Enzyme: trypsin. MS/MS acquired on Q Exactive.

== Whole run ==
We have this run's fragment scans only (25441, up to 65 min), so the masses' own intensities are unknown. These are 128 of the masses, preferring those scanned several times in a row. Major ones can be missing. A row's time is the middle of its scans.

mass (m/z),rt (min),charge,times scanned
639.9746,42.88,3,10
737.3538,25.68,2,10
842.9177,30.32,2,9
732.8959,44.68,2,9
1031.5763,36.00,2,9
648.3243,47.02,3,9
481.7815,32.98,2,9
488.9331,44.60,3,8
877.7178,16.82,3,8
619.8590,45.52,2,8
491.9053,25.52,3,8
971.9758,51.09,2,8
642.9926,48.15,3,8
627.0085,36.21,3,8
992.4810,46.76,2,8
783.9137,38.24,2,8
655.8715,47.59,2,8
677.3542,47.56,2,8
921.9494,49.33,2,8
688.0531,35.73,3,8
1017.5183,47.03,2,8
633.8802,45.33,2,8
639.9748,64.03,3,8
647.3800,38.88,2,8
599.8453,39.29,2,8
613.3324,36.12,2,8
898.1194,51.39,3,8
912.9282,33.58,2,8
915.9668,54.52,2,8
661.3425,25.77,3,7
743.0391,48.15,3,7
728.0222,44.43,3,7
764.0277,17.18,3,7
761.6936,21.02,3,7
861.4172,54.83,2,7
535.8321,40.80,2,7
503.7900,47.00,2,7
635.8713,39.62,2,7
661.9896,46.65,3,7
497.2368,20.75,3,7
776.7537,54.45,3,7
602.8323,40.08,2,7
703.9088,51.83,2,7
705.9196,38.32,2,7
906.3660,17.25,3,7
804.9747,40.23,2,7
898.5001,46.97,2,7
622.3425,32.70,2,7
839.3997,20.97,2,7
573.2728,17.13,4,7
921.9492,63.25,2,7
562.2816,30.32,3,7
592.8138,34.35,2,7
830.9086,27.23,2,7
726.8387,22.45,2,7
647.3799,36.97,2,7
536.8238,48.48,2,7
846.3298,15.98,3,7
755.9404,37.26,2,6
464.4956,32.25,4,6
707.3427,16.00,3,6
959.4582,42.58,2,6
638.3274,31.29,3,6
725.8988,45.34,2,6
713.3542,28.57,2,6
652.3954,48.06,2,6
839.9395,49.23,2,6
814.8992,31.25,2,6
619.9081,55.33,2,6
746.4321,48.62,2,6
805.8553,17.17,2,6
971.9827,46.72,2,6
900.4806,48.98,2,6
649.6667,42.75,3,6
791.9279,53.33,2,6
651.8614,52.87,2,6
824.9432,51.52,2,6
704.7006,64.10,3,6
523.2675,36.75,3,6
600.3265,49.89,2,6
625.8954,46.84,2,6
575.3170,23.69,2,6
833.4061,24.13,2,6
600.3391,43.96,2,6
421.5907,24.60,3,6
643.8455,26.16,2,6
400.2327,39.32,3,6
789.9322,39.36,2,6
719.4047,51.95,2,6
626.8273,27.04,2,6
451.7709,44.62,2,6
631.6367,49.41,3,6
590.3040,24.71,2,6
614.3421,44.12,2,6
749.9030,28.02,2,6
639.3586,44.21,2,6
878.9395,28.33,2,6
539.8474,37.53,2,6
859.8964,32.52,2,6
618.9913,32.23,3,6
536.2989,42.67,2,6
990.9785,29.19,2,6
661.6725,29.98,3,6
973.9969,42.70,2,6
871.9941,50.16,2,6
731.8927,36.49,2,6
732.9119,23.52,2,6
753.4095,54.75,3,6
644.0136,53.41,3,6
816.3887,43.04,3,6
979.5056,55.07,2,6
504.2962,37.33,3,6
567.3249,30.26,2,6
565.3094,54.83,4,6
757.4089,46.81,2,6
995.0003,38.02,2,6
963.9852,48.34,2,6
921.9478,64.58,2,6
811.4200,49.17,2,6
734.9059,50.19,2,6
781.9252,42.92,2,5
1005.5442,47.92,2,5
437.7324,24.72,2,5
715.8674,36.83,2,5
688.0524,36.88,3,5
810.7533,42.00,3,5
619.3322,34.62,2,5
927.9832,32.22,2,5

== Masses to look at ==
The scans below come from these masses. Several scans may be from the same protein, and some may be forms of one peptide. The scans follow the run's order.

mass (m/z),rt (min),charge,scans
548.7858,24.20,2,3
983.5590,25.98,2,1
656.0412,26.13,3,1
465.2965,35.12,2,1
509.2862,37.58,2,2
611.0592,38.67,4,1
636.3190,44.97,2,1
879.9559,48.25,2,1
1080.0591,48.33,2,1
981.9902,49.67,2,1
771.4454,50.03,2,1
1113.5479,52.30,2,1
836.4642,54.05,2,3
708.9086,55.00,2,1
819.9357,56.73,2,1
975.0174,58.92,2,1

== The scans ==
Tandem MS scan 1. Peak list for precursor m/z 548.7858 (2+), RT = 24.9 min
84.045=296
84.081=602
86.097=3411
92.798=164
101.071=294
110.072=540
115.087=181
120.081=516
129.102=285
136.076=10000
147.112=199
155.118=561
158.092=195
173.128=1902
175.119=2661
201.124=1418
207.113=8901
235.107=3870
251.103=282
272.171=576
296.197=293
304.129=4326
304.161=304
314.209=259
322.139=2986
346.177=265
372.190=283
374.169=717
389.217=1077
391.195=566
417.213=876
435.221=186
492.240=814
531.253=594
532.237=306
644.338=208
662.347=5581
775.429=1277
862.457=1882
Candidates:
1. AYSLLGTSER [99%]
Peak identities: 84.045 imm. E-H2O; 86.097 imm. L/I; 136.076 imm. Y; 158.092 y1-NH3; 173.128 internal SL-CO; 175.119 y1; 201.124 internal SL; 207.113 a2; 235.107 b2; 251.103 internal YS; 296.197 internal SLL-H2O; 304.129 b3-H2O; 304.161 y2; 314.209 internal SLL; 322.139 b3; 374.169 y3-NH3; 391.195 y3; 417.213 b4-H2O; 435.221 b4; 492.240 y4; 531.253 y5-H2O; 532.237 y5-NH3; 644.338 y6-H2O; 662.347 y6; 775.429 y7; 862.457 y8

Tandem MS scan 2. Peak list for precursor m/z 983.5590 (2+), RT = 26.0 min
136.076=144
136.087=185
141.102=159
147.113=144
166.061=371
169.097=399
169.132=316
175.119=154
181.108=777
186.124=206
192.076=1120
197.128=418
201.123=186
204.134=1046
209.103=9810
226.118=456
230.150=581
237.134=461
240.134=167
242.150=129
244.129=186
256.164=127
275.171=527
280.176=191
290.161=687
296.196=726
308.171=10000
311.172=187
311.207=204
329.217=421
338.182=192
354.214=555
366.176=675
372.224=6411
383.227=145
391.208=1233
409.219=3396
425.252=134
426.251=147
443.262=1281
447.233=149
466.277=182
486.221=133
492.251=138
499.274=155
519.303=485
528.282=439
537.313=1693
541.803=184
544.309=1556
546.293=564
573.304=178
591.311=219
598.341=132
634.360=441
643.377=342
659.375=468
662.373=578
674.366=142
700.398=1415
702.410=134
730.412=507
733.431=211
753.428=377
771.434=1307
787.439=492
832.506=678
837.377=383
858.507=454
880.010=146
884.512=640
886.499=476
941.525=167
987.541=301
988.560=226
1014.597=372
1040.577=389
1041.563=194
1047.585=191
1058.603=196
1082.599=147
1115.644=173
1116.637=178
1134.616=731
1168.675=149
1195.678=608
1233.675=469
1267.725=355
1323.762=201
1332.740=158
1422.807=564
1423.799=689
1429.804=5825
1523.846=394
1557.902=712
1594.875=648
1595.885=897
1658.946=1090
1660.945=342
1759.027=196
Candidates:
1. AHVTKPVVSYIAGVTAPAGK [99%]
Peak identities: 136.076 imm. Y; 141.102 internal AP-CO; 147.113 y1; 169.097 internal AP; 169.132 internal PV-CO; 181.108 a2; 186.124 y2-H2O; 197.128 internal PV; 201.123 internal VT; 204.134 y2; 209.103 b2; 226.118 internal PAG; 230.150 internal TK; 237.134 internal HV; 240.134 internal APA; 242.150 internal IAG; 275.171 y3; 280.176 a3; 290.161 b3-H2O; 296.196 internal PVV; 308.171 b3; 311.207 internal VTK-H2O; 329.217 internal VTK; 338.182 internal HVT; 354.214 y4-H2O; 372.224 y4; 383.227 internal PVVS; 391.208 b4-H2O; 409.219 b4; 443.262 y5; 466.277 internal HVTK; 519.303 b5-H2O; 537.313 b5; 541.803 b10^2; 544.309 y6; 546.293 internal PVVSY; 598.341 b11^2; 634.360 b6; 643.377 y7; 659.375 internal PVVSYI; 662.373 b13^2; 700.398 y8; 733.431 b7; 753.428 y9-H2O; 771.434 y9; 832.506 b8; 884.512 y10; 1047.585 y11; 1082.599 b10; 1134.616 y12; 1195.678 b11; 1233.675 y13; 1332.740 y14; 1422.807 b14; 1423.799 b14 isotope; 1429.804 y15; 1523.846 b15; 1557.902 y16; 1658.946 y17

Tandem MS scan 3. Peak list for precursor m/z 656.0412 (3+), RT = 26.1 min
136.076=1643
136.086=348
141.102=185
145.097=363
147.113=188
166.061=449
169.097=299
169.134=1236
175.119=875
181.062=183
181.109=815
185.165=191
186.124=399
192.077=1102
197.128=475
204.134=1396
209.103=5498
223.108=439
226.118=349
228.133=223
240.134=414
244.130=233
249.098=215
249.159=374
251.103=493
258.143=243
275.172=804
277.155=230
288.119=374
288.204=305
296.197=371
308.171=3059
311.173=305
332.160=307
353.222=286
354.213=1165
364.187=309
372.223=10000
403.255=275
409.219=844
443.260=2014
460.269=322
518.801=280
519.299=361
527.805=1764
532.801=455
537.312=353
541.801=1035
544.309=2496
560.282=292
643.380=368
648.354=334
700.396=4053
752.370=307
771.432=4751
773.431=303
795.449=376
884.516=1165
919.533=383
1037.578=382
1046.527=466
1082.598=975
Same neutral mass as scan 2, at another charge and at about the same time. The peaks in common include scan 2's y3, y4, y5, y6, y7, y8, y9 and y10.
Candidates:
1. AHVTKPVVSYIAGVTAPAGK [99%]
Peak identities: 136.076 imm. Y; 141.102 internal AP-CO; 147.113 y1; 169.097 internal AP; 169.134 internal PV-CO; 181.109 a2; 186.124 y2-H2O; 197.128 internal PV; 204.134 y2; 209.103 b2; 223.108 internal SY-CO; 226.118 internal PAG; 228.133 internal AGV; 240.134 internal APA; 249.159 internal YI-CO; 251.103 internal SY; 258.143 y3-NH3; 275.172 y3; 277.155 internal YI; 296.197 internal PVV; 308.171 b3; 354.213 y4-H2O; 364.187 internal SYI; 372.223 y4; 409.219 b4; 443.260 y5; 460.269 b9^2; 519.299 b5-H2O; 532.801 b10-H2O^2; 537.312 b5; 541.801 b10^2; 544.309 y6; 643.380 y7; 700.396 y8; 771.432 y9; 884.516 y10; 919.533 b9; 1082.598 b10

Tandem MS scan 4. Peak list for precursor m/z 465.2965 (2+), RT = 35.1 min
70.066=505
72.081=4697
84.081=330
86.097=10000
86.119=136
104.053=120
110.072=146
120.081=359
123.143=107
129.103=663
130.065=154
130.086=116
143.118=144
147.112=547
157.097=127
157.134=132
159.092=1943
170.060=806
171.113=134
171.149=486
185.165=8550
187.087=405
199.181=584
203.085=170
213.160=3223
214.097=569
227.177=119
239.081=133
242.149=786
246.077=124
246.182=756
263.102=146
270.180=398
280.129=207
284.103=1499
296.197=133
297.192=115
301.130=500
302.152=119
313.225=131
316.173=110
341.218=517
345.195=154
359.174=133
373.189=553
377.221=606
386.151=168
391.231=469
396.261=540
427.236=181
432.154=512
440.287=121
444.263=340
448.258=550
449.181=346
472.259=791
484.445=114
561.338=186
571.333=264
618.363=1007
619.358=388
Candidates:
1. LVVGLAMVK [99%]
Peak identities: 72.081 imm. V; 84.081 imm. K-NH3; 86.097 imm. L/I; 104.053 imm. M; 129.103 y1-H2O; 130.086 y1-NH3; 143.118 internal GL-CO; 147.112 y1; 157.097 internal VG; 171.113 internal GL; 185.165 a2; 203.085 internal AM; 213.160 b2; 242.149 internal GLA; 246.182 y2; 270.180 internal VGL; 302.152 internal AMV; 341.218 internal VGLA; 373.189 internal GLAM; 377.221 y3; 448.258 y4; 561.338 y5; 618.363 y6

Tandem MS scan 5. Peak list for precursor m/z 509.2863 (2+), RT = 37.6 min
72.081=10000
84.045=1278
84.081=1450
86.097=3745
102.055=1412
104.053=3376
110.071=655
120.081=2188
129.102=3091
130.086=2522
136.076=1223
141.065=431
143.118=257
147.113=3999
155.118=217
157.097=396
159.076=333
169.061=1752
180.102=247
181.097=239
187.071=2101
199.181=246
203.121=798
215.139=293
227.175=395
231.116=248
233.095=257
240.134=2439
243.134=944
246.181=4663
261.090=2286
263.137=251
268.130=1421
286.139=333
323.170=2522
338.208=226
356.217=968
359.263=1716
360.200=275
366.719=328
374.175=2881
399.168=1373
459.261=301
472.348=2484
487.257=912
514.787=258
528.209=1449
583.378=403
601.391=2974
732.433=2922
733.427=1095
Candidates:
1. EGVMELIVK [99%]
Peak identities: 72.081 imm. V; 84.045 imm. E-H2O; 84.081 imm. K-NH3; 86.097 imm. L/I; 102.055 a1; 104.053 imm. M; 129.102 y1-H2O; 130.086 y1-NH3; 147.113 y1; 157.097 internal GV; 159.076 a2; 169.061 b2-H2O; 187.071 b2; 199.181 internal LI-CO; 203.121 internal VM-CO; 215.139 internal EL-CO; 227.175 internal LI; 231.116 internal VM; 233.095 internal ME-CO; 243.134 internal EL; 246.181 y2; 261.090 internal ME; 268.130 b3-H2O; 286.139 b3; 338.208 internal ELI-H2O; 356.217 internal ELI; 359.263 y3; 366.719 y6^2; 374.175 internal MEL; 399.168 b4-H2O; 472.348 y4; 487.257 internal MELI; 528.209 b5-H2O; 583.378 y5-H2O; 601.391 y5; 732.433 y6

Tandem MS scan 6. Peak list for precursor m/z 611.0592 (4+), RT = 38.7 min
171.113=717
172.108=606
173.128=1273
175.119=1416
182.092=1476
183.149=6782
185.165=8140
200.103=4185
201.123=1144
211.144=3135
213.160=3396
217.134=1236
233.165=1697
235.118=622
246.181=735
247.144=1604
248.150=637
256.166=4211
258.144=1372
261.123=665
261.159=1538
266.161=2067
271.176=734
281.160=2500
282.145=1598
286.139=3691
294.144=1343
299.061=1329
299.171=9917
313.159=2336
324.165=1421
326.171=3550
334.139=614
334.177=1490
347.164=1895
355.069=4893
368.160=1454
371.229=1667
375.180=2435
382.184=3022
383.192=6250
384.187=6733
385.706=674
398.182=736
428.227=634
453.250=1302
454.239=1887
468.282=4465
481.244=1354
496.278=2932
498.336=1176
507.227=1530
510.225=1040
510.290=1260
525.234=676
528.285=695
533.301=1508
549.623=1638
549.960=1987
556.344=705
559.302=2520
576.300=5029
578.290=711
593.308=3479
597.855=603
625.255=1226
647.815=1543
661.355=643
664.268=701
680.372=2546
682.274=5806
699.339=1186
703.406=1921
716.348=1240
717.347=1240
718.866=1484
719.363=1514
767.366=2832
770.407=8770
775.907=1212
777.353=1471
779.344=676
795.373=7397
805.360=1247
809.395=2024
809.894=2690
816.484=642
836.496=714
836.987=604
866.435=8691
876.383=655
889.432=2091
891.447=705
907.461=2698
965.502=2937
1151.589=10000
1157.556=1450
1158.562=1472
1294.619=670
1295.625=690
Candidates:
1. HKDEN[Deamidated]GIPLDGIPFHPYYTVK [98%]
Peak identities: 182.092 b3-H2O^2; 246.181 y2; 248.150 b2-H2O; 266.161 b2; 286.139 internal N[Deamidated]GI; 326.171 internal PLD; 382.184 internal PFH; 383.192 internal N[Deamidated]GIP; 385.706 y6^2; 398.182 b7^2; 454.239 y7^2; 496.278 internal PLDGI; 510.225 b4; 510.290 y4; 525.234 internal PYYT; 549.623 y14^3; 549.960 y14^3 isotope; 576.300 y9^2; 625.255 b5; 661.355 y11^2; 664.268 b6-H2O; 682.274 b6; 718.866 y12^2; 719.363 y12^2 isotope; 767.366 a7; 770.407 y6; 777.353 b7-H2O; 795.373 b7; 805.360 internal PFHPYY; 907.461 y7; 1151.589 y9

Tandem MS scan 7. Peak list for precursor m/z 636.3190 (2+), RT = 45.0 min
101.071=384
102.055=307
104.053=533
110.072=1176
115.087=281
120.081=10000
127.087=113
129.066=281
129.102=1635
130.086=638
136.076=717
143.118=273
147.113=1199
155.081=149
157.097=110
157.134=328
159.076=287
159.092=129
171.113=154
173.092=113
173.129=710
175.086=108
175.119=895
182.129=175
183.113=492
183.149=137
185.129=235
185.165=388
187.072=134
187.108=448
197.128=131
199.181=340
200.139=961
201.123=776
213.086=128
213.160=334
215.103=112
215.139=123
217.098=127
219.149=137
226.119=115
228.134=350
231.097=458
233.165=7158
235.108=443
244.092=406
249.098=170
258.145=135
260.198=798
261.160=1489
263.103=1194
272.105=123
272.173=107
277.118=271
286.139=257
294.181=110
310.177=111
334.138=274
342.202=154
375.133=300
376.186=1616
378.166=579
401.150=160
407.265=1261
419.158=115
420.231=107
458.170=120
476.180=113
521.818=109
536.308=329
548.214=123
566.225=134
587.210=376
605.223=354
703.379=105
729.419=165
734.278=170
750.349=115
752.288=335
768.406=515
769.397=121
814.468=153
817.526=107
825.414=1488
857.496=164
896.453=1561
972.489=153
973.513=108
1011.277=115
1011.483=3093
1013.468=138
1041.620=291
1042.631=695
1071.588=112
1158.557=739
Candidates:
1. IFDAGMTEFLK [99%]
Peak identities: 101.071 internal AG-CO; 102.055 imm. E; 104.053 imm. M; 120.081 imm. F; 129.066 internal AG; 129.102 y1-H2O; 130.086 y1-NH3; 147.113 y1; 159.076 internal DA-CO; 187.072 internal DA; 213.086 internal TE-H2O; 231.097 internal TE; 233.165 a2; 235.108 internal FD-CO; 244.092 internal DAG; 260.198 y2; 261.160 b2; 263.103 internal FD; 277.118 internal EF; 310.177 y5-H2O^2; 334.138 internal FDA; 375.133 internal DAGM; 376.186 b3; 378.166 internal TEF; 407.265 y3; 419.158 internal GMTE; 536.308 y4; 768.406 y6; 825.414 y7; 896.453 y8; 1011.483 y9; 1158.557 y10

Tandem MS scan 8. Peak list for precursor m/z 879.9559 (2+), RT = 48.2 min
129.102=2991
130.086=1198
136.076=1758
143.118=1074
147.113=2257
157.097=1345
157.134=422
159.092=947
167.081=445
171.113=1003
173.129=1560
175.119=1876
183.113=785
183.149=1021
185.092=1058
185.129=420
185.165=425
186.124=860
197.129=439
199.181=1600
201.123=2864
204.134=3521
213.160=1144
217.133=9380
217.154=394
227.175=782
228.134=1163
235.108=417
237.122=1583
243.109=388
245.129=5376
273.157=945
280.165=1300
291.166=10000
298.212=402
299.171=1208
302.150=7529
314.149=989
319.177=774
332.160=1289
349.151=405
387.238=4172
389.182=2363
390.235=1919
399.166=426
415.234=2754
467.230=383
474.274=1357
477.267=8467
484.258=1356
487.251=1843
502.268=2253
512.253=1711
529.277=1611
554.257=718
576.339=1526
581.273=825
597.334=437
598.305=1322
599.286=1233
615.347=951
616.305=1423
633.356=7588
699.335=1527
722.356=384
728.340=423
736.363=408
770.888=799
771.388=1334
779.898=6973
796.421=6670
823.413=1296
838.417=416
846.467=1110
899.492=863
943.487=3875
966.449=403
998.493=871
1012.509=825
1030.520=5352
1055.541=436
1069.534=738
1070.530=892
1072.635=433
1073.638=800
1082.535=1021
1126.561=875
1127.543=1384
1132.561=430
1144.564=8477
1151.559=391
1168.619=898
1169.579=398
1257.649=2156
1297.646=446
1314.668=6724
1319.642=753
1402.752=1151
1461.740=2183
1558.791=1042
Candidates:
1. ISPFGLNSFYGVSVSGK [99%]
Peak identities: 129.102 y1-H2O; 130.086 y1-NH3; 136.076 imm. Y; 143.118 internal GL-CO; 147.113 y1; 157.097 internal GV; 167.081 internal SP-H2O; 171.113 internal GL; 173.129 a2; 183.113 b2-H2O; 185.092 internal SP; 186.124 y2-H2O; 201.123 b2; 204.134 y2; 217.133 internal PF-CO; 228.134 internal LN; 235.108 internal SF; 245.129 internal PF; 273.157 y3-H2O; 280.165 b3-H2O; 291.166 y3; 302.150 internal PFG; 314.149 internal SPF-H2O; 332.160 internal SPF; 349.151 internal NSF; 389.182 internal SPFG; 390.235 y4; 415.234 internal PFGL; 467.230 internal FYGV; 474.274 a5; 477.267 y5; 484.258 b5-H2O; 502.268 b5; 529.277 internal PFGLN; 576.339 y6; 597.334 b6-H2O; 615.347 b6; 616.305 internal PFGLNS; 633.356 y7; 770.888 y15-H2O^2; 771.388 y15-NH3^2; 779.898 y15^2; 796.421 y8; 823.413 y16^2; 943.487 y9; 1012.509 y10-H2O; 1030.520 y10; 1126.561 b10; 1127.543 y11-NH3; 1144.564 y11; 1257.649 y12; 1297.646 y13-NH3; 1314.668 y13; 1461.740 y14; 1558.791 y15

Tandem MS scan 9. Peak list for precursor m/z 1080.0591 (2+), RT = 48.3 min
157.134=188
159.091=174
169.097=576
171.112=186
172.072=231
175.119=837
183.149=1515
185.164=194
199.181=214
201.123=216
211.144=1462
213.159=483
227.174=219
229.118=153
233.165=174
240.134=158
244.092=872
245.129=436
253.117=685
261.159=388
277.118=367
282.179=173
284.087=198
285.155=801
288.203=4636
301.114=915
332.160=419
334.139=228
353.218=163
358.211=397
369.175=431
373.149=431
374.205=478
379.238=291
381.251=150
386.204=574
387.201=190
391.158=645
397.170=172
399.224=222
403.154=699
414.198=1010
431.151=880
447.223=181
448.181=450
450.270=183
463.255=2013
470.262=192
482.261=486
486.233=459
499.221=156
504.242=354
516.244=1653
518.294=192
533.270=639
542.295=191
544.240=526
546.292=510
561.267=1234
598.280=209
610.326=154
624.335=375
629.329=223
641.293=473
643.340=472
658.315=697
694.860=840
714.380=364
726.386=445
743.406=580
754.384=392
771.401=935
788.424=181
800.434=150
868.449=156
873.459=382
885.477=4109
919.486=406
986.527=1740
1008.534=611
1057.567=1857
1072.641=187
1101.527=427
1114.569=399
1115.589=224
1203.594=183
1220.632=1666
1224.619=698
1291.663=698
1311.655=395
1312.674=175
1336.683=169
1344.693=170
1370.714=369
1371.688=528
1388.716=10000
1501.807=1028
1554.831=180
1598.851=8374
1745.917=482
Candidates:
1. IGNEFPLPAYATPGSAGLDLR [99%]
Peak identities: 169.097 internal PA; 171.112 b2; 172.072 internal GN; 175.119 y1; 183.149 internal PL-CO; 201.123 internal LD-CO; 211.144 internal PL; 229.118 internal LD; 244.092 internal NE; 245.129 internal FP; 277.118 internal EF; 282.179 internal LPA; 285.155 b3; 288.203 y2; 301.114 internal GNE; 332.160 internal PAY; 358.211 internal FPL; 373.149 internal NEF-H2O; 386.204 y3-NH3; 391.158 internal NEF; 397.170 b4-NH3; 399.224 internal GLDL; 414.198 b4; 448.181 internal GNEF; 504.242 internal PAYAT; 533.270 a5; 542.295 internal PLPAY; 544.240 b5-NH3; 561.267 b5; 641.293 b6-NH3; 658.315 b6; 694.860 y14^2; 714.380 y7-NH3; 743.406 a7; 771.401 b7; 788.424 y8; 868.449 b8; 873.459 y17^2; 885.477 y9; 986.527 y10; 1057.567 y11; 1203.594 y12-NH3; 1220.632 y12; 1291.663 y13; 1370.714 y14-H2O; 1371.688 b13; 1388.716 y14; 1501.807 y15; 1598.851 y16; 1745.917 y17

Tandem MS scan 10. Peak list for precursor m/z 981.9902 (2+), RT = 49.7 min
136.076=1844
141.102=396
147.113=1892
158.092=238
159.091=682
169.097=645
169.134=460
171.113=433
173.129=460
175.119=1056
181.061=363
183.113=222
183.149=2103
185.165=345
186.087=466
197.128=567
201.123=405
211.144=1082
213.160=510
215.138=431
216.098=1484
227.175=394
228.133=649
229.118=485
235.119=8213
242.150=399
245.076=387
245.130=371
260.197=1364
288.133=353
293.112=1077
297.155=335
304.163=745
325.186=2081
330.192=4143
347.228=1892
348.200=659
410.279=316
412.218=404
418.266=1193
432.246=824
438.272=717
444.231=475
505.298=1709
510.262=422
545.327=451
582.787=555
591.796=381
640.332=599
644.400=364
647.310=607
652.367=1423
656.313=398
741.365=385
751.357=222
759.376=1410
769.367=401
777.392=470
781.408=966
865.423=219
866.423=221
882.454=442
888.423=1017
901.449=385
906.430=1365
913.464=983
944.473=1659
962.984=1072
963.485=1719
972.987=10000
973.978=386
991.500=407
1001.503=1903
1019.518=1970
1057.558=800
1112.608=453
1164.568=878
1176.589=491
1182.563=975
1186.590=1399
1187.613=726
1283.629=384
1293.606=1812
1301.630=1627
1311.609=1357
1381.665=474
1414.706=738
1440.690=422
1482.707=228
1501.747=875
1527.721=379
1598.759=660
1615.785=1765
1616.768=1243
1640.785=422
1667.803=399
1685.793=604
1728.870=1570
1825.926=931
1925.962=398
Candidates:
1. HPINSLDEIYEFSASLK [99%]
Peak identities: 136.076 imm. Y; 147.113 y1; 173.129 internal SL-CO; 183.113 internal SL-H2O; 183.149 internal PI-CO; 201.123 internal SL; 211.144 internal PI; 228.133 internal IN; 229.118 internal LD; 235.119 b2; 245.076 internal DE; 260.197 y2; 293.112 internal YE; 325.186 internal PIN; 330.192 b3-H2O; 347.228 y3; 348.200 b3; 412.218 internal PINS; 418.266 y4; 444.231 b4-H2O; 505.298 y5; 510.262 b9^2; 582.787 b10-H2O^2; 591.796 b10^2; 640.332 internal PINSLD; 647.310 b11-H2O^2; 652.367 y6; 656.313 b11^2; 759.376 b7-H2O; 777.392 b7; 781.408 y7; 888.423 b8-H2O; 906.430 b8; 913.464 y16^2; 944.473 y8; 972.987 parent-H2O^2; 1001.503 b9-H2O; 1019.518 b9; 1057.558 y9; 1164.568 b10-H2O; 1186.590 y10; 1283.629 y11-H2O; 1293.606 b11-H2O; 1301.630 y11; 1311.609 b11; 1414.706 y12; 1440.690 b12-H2O; 1501.747 y13; 1527.721 b13-H2O; 1598.759 b14-H2O; 1615.785 y14; 1616.768 b14; 1685.793 b15-H2O; 1728.870 y15; 1825.926 y16

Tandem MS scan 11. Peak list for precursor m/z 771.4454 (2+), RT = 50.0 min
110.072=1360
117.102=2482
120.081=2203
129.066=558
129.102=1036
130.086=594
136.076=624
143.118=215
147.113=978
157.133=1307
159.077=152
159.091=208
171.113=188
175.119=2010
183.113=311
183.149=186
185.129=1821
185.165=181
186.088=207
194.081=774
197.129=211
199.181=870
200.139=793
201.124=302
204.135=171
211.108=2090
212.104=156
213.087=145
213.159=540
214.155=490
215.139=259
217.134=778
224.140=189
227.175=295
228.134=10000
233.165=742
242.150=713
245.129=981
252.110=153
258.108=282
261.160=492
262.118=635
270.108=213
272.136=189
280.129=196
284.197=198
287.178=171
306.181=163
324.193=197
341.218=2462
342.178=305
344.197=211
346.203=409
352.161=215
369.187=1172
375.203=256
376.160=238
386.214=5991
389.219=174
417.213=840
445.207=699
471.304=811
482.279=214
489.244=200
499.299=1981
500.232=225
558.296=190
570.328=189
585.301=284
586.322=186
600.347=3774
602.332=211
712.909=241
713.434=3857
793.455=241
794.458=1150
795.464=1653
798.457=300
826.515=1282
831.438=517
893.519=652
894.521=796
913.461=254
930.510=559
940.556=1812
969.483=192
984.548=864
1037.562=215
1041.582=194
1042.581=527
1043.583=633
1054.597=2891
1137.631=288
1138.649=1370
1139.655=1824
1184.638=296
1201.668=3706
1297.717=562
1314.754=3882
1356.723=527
Candidates:
1. VQLFNNLLTLPNR [99%]
Peak identities: 120.081 imm. F; 175.119 y1; 197.129 internal LT-H2O; 199.181 internal LL-CO; 200.139 a2; 211.108 b2-NH3; 212.104 internal PN; 214.155 internal QL-CO; 215.139 internal LT; 227.175 internal LL; 228.134 b2; 233.165 internal LF-CO; 242.150 internal QL; 261.160 internal LF; 262.118 internal FN; 272.136 y2-NH3; 324.193 b3-NH3; 341.218 b3; 342.178 internal NNL; 369.187 y3-NH3; 375.203 internal LFN; 376.160 internal FNN; 386.214 y3; 389.219 internal QLF; 489.244 internal LFNN; 499.299 y4; 585.301 b5-NH3; 600.347 y5; 602.332 b5; 712.909 y12-H2O^2; 713.434 y6; 826.515 y7; 940.556 y8; 1043.583 b9; 1054.597 y9; 1139.655 b10-NH3; 1184.638 y10-NH3; 1201.668 y10; 1297.717 y11-NH3; 1314.754 y11

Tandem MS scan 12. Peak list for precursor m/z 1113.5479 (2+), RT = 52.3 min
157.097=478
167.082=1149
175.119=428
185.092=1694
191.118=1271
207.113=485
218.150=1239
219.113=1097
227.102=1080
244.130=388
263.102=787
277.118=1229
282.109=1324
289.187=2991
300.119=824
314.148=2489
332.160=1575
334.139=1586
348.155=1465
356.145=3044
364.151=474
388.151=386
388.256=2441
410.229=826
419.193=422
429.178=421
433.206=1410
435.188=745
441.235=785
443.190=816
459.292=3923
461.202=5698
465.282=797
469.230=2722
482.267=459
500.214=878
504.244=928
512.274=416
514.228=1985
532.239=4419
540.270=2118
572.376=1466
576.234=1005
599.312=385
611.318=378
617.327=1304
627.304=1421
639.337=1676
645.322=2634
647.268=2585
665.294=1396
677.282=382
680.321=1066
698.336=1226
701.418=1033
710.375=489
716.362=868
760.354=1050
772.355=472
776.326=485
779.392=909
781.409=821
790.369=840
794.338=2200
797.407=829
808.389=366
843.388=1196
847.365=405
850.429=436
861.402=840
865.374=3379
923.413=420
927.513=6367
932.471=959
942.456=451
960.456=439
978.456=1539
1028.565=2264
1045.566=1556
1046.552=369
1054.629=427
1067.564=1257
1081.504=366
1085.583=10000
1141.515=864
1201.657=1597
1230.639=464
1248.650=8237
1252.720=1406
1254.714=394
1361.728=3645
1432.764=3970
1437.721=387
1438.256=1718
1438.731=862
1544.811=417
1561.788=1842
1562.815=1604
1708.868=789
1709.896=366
Candidates:
1. AFDPSFEALYGTPEEIAVAAK [99%]
Peak identities: 157.097 internal PS-CO; 167.082 internal PS-H2O; 185.092 internal PS; 191.118 a2; 218.150 y2; 219.113 b2; 227.102 internal PE; 263.102 internal FD; 277.118 internal FE; 282.109 internal DPS-H2O; 289.187 y3; 300.119 internal DPS; 314.148 internal PSF-H2O; 332.160 internal PSF; 334.139 b3; 348.155 internal FEA; 356.145 internal PEE; 364.151 internal SFE; 388.256 y4; 419.193 internal YGTP; 435.188 internal SFEA; 459.292 y5; 461.202 internal PSFE; 469.230 internal PEEI; 500.214 b5-H2O; 532.239 internal PSFEA; 540.270 internal PEEIA; 572.376 y6; 639.337 internal PEEIAV; 645.322 internal PSFEAL; 665.294 b6; 701.418 y7; 776.326 b7-H2O; 781.409 y15^2; 794.338 b7; 847.365 b8-H2O; 865.374 b8; 927.513 y9; 978.456 b9; 1028.565 y10; 1067.564 y11-H2O; 1085.583 y11; 1141.515 b10; 1230.639 y12-H2O; 1248.650 y12; 1361.728 y13; 1432.764 y14; 1708.868 y16

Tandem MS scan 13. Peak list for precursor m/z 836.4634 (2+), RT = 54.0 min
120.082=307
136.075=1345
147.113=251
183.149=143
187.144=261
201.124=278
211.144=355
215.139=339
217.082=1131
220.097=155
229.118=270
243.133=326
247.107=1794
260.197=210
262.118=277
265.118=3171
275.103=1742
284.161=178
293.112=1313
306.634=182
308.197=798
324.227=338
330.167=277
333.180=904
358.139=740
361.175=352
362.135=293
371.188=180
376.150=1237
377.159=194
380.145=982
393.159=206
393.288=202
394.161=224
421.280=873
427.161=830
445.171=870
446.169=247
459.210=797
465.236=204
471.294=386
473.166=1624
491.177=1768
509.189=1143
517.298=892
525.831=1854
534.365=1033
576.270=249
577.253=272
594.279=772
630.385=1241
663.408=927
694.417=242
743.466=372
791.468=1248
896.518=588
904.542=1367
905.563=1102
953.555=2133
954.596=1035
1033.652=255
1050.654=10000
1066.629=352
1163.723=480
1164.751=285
Candidates:
1. EYTDLPPLLLEQIK [99%]
Peak identities: 136.075 imm. Y; 147.113 y1; 183.149 internal LP-CO; 201.124 internal DL-CO; 211.144 internal LP; 215.139 internal LE-CO; 217.082 internal TD; 229.118 internal DL; 243.133 internal LE; 260.197 y2; 265.118 a2; 275.103 b2-H2O; 293.112 b2; 308.197 internal LPP; 324.227 internal PLL; 330.167 internal TDL; 362.135 internal YTD-H2O; 376.150 b3-H2O; 380.145 internal YTD; 394.161 b3; 421.280 internal LPPL; 491.177 b4-H2O; 509.189 b4; 517.298 y4; 525.831 y9^2; 534.365 internal PPLLL; 630.385 y5; 663.408 internal PPLLLE; 694.417 internal PLLLEQ; 743.466 y6; 1050.654 y9

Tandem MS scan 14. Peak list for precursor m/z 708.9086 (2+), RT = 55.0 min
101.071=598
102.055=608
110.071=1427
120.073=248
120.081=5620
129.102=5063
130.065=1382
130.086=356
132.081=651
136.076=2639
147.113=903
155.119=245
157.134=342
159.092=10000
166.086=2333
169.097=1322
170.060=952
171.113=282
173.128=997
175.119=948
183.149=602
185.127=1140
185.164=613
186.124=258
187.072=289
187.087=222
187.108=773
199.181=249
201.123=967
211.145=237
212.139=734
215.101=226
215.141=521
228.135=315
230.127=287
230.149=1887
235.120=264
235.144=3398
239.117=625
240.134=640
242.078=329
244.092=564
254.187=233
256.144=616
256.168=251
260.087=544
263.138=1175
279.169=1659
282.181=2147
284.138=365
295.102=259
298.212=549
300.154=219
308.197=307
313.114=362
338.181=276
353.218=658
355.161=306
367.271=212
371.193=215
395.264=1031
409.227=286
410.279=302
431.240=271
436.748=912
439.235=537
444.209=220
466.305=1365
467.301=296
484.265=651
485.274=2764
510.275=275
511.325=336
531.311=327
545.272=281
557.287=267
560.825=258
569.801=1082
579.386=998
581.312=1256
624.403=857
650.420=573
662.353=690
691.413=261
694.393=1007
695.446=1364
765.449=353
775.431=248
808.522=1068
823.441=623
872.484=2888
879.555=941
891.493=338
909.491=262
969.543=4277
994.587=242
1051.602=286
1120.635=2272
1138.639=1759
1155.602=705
Candidates:
1. TKPAILALADGSIF [99%]
Peak identities: 120.081 imm. F; 166.086 y1; 212.139 b2-H2O; 230.149 b2; 242.078 internal DGS-H2O; 244.092 internal ADG; 260.087 internal DGS; 279.169 y2; 282.181 internal PAI; 298.212 internal AIL; 300.154 internal LAD; 371.193 internal ALAD; 395.264 internal PAIL; 511.325 b5; 560.825 b12-H2O^2; 579.386 internal PAILAL; 624.403 b6; 695.446 b7; 808.522 b8; 879.555 b9; 994.587 b10; 1051.602 b11; 1120.635 b12-H2O; 1138.639 b12

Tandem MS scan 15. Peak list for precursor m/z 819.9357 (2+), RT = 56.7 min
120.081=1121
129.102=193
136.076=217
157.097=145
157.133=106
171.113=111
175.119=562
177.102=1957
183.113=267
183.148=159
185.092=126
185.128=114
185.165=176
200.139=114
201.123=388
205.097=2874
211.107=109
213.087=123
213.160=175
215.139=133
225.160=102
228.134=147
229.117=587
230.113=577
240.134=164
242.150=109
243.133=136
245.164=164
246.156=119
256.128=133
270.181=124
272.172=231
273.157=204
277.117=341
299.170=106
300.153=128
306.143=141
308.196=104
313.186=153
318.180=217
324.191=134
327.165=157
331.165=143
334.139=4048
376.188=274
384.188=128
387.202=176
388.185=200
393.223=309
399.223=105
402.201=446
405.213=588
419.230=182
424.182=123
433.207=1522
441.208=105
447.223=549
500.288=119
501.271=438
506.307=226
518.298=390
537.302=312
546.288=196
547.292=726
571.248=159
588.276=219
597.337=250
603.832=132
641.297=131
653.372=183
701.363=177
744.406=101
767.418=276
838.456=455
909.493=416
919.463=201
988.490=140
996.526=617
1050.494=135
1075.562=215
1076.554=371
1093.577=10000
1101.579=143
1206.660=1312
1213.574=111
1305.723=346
Candidates:
1. GFEVLPSAANFIFAR [99%]
Peak identities: 120.081 imm. F; 157.097 internal PS-CO; 175.119 y1; 177.102 a2; 185.092 internal PS; 185.165 internal VL-CO; 201.123 internal EV-CO; 205.097 b2; 211.107 internal EV-H2O; 213.160 internal VL; 229.117 internal EV; 230.113 internal SAA; 246.156 y2; 256.128 internal PSA; 277.117 internal FE; 306.143 a3; 327.165 internal PSAA; 334.139 b3; 376.188 internal FEV; 393.223 y3; 405.213 a4; 433.207 b4; 441.208 internal PSAAN; 506.307 y4; 518.298 a5; 546.288 b5; 547.292 y10^2; 588.276 internal PSAANF; 603.832 y11^2; 653.372 y5; 767.418 y6; 838.456 y7; 909.493 y8; 996.526 y9; 1075.562 y10-H2O; 1076.554 y10-NH3; 1093.577 y10; 1206.660 y11; 1305.723 y12

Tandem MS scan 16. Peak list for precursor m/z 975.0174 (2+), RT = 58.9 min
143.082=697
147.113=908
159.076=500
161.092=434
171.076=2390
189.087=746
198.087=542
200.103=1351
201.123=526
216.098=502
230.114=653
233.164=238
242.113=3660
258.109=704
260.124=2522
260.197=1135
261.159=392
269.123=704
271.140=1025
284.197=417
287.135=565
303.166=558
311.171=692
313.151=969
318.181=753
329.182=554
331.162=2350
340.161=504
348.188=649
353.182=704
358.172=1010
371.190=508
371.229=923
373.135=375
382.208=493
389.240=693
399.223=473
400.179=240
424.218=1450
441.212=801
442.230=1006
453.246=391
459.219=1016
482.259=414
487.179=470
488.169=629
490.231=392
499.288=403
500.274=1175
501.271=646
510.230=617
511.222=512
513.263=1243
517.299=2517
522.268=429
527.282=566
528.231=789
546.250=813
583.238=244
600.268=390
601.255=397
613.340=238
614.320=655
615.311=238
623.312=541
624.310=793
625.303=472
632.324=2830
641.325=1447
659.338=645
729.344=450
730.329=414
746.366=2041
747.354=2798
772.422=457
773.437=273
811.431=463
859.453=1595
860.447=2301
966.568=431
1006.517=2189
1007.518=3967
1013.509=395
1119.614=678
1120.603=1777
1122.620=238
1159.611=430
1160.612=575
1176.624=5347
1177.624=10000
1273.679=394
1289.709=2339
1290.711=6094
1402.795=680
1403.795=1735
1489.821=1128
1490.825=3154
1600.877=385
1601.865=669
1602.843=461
Candidates:
1. TSAAQSLIGLFLN[Deamidated]DQELK [90%]
Peak identities: 143.082 internal AA; 147.113 y1; 159.076 internal SA; 161.092 a2; 171.076 b2-H2O; 189.087 b2; 198.087 internal QS-H2O; 200.103 internal AQ; 201.123 internal SL; 216.098 internal QS; 230.114 internal SAA; 233.164 internal LF-CO; 242.113 b3-H2O; 258.109 internal QE; 260.124 b3; 260.197 y2; 261.159 internal LF; 269.123 internal AQS-H2O; 271.140 internal AAQ; 284.197 internal LIG; 287.135 internal AQS; 303.166 a4; 311.171 internal QSL-H2O; 313.151 b4-H2O; 318.181 internal GLF; 329.182 internal QSL; 331.162 b4; 353.182 internal QEL-H2O; 358.172 internal SAAQ; 371.190 internal QEL; 371.229 y3-H2O; 373.135 internal DQE; 389.240 y3; 441.212 b5-H2O; 459.219 b5; 499.288 y4-H2O; 500.274 y4-NH3; 517.299 y4; 546.250 b6; 614.320 y5-H2O; 615.311 y5-NH3; 632.324 y5; 641.325 b7-H2O; 659.338 b7; 729.344 y6-H2O; 730.329 y6-NH3; 747.354 y6; 772.422 b8; 811.431 b9-H2O; 860.447 y7; 1007.518 y8; 1120.603 y9; 1159.611 y10-H2O; 1160.612 y10-H2O isotope; 1177.624 y10; 1273.679 y11-NH3; 1290.711 y11; 1403.795 y12; 1490.825 y13; 1600.877 y14-H2O; 1601.865 y14-NH3

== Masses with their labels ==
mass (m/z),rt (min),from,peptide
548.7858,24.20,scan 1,AYSLLGTSER
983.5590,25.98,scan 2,AHVTKPVVSYIAGVTAPAGK
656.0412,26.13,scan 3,AHVTKPVVSYIAGVTAPAGK
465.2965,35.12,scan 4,LVVGLAMVK
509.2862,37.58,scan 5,EGVMELIVK
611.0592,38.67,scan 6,HKDEN[Deamidated]GIPLDGIPFHPYYTVK
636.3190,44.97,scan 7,IFDAGMTEFLK
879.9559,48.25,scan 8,ISPFGLNSFYGVSVSGK
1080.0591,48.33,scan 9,IGNEFPLPAYATPGSAGLDLR
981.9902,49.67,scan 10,HPINSLDEIYEFSASLK
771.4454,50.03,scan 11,VQLFNNLLTLPNR
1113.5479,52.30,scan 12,AFDPSFEALYGTPEEIAVAAK
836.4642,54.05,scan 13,EYTDLPPLLLEQIK
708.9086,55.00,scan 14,TKPAILALADGSIF
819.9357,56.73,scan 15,GFEVLPSAANFIFAR
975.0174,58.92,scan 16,TSAAQSLIGLFLN[Deamidated]DQELK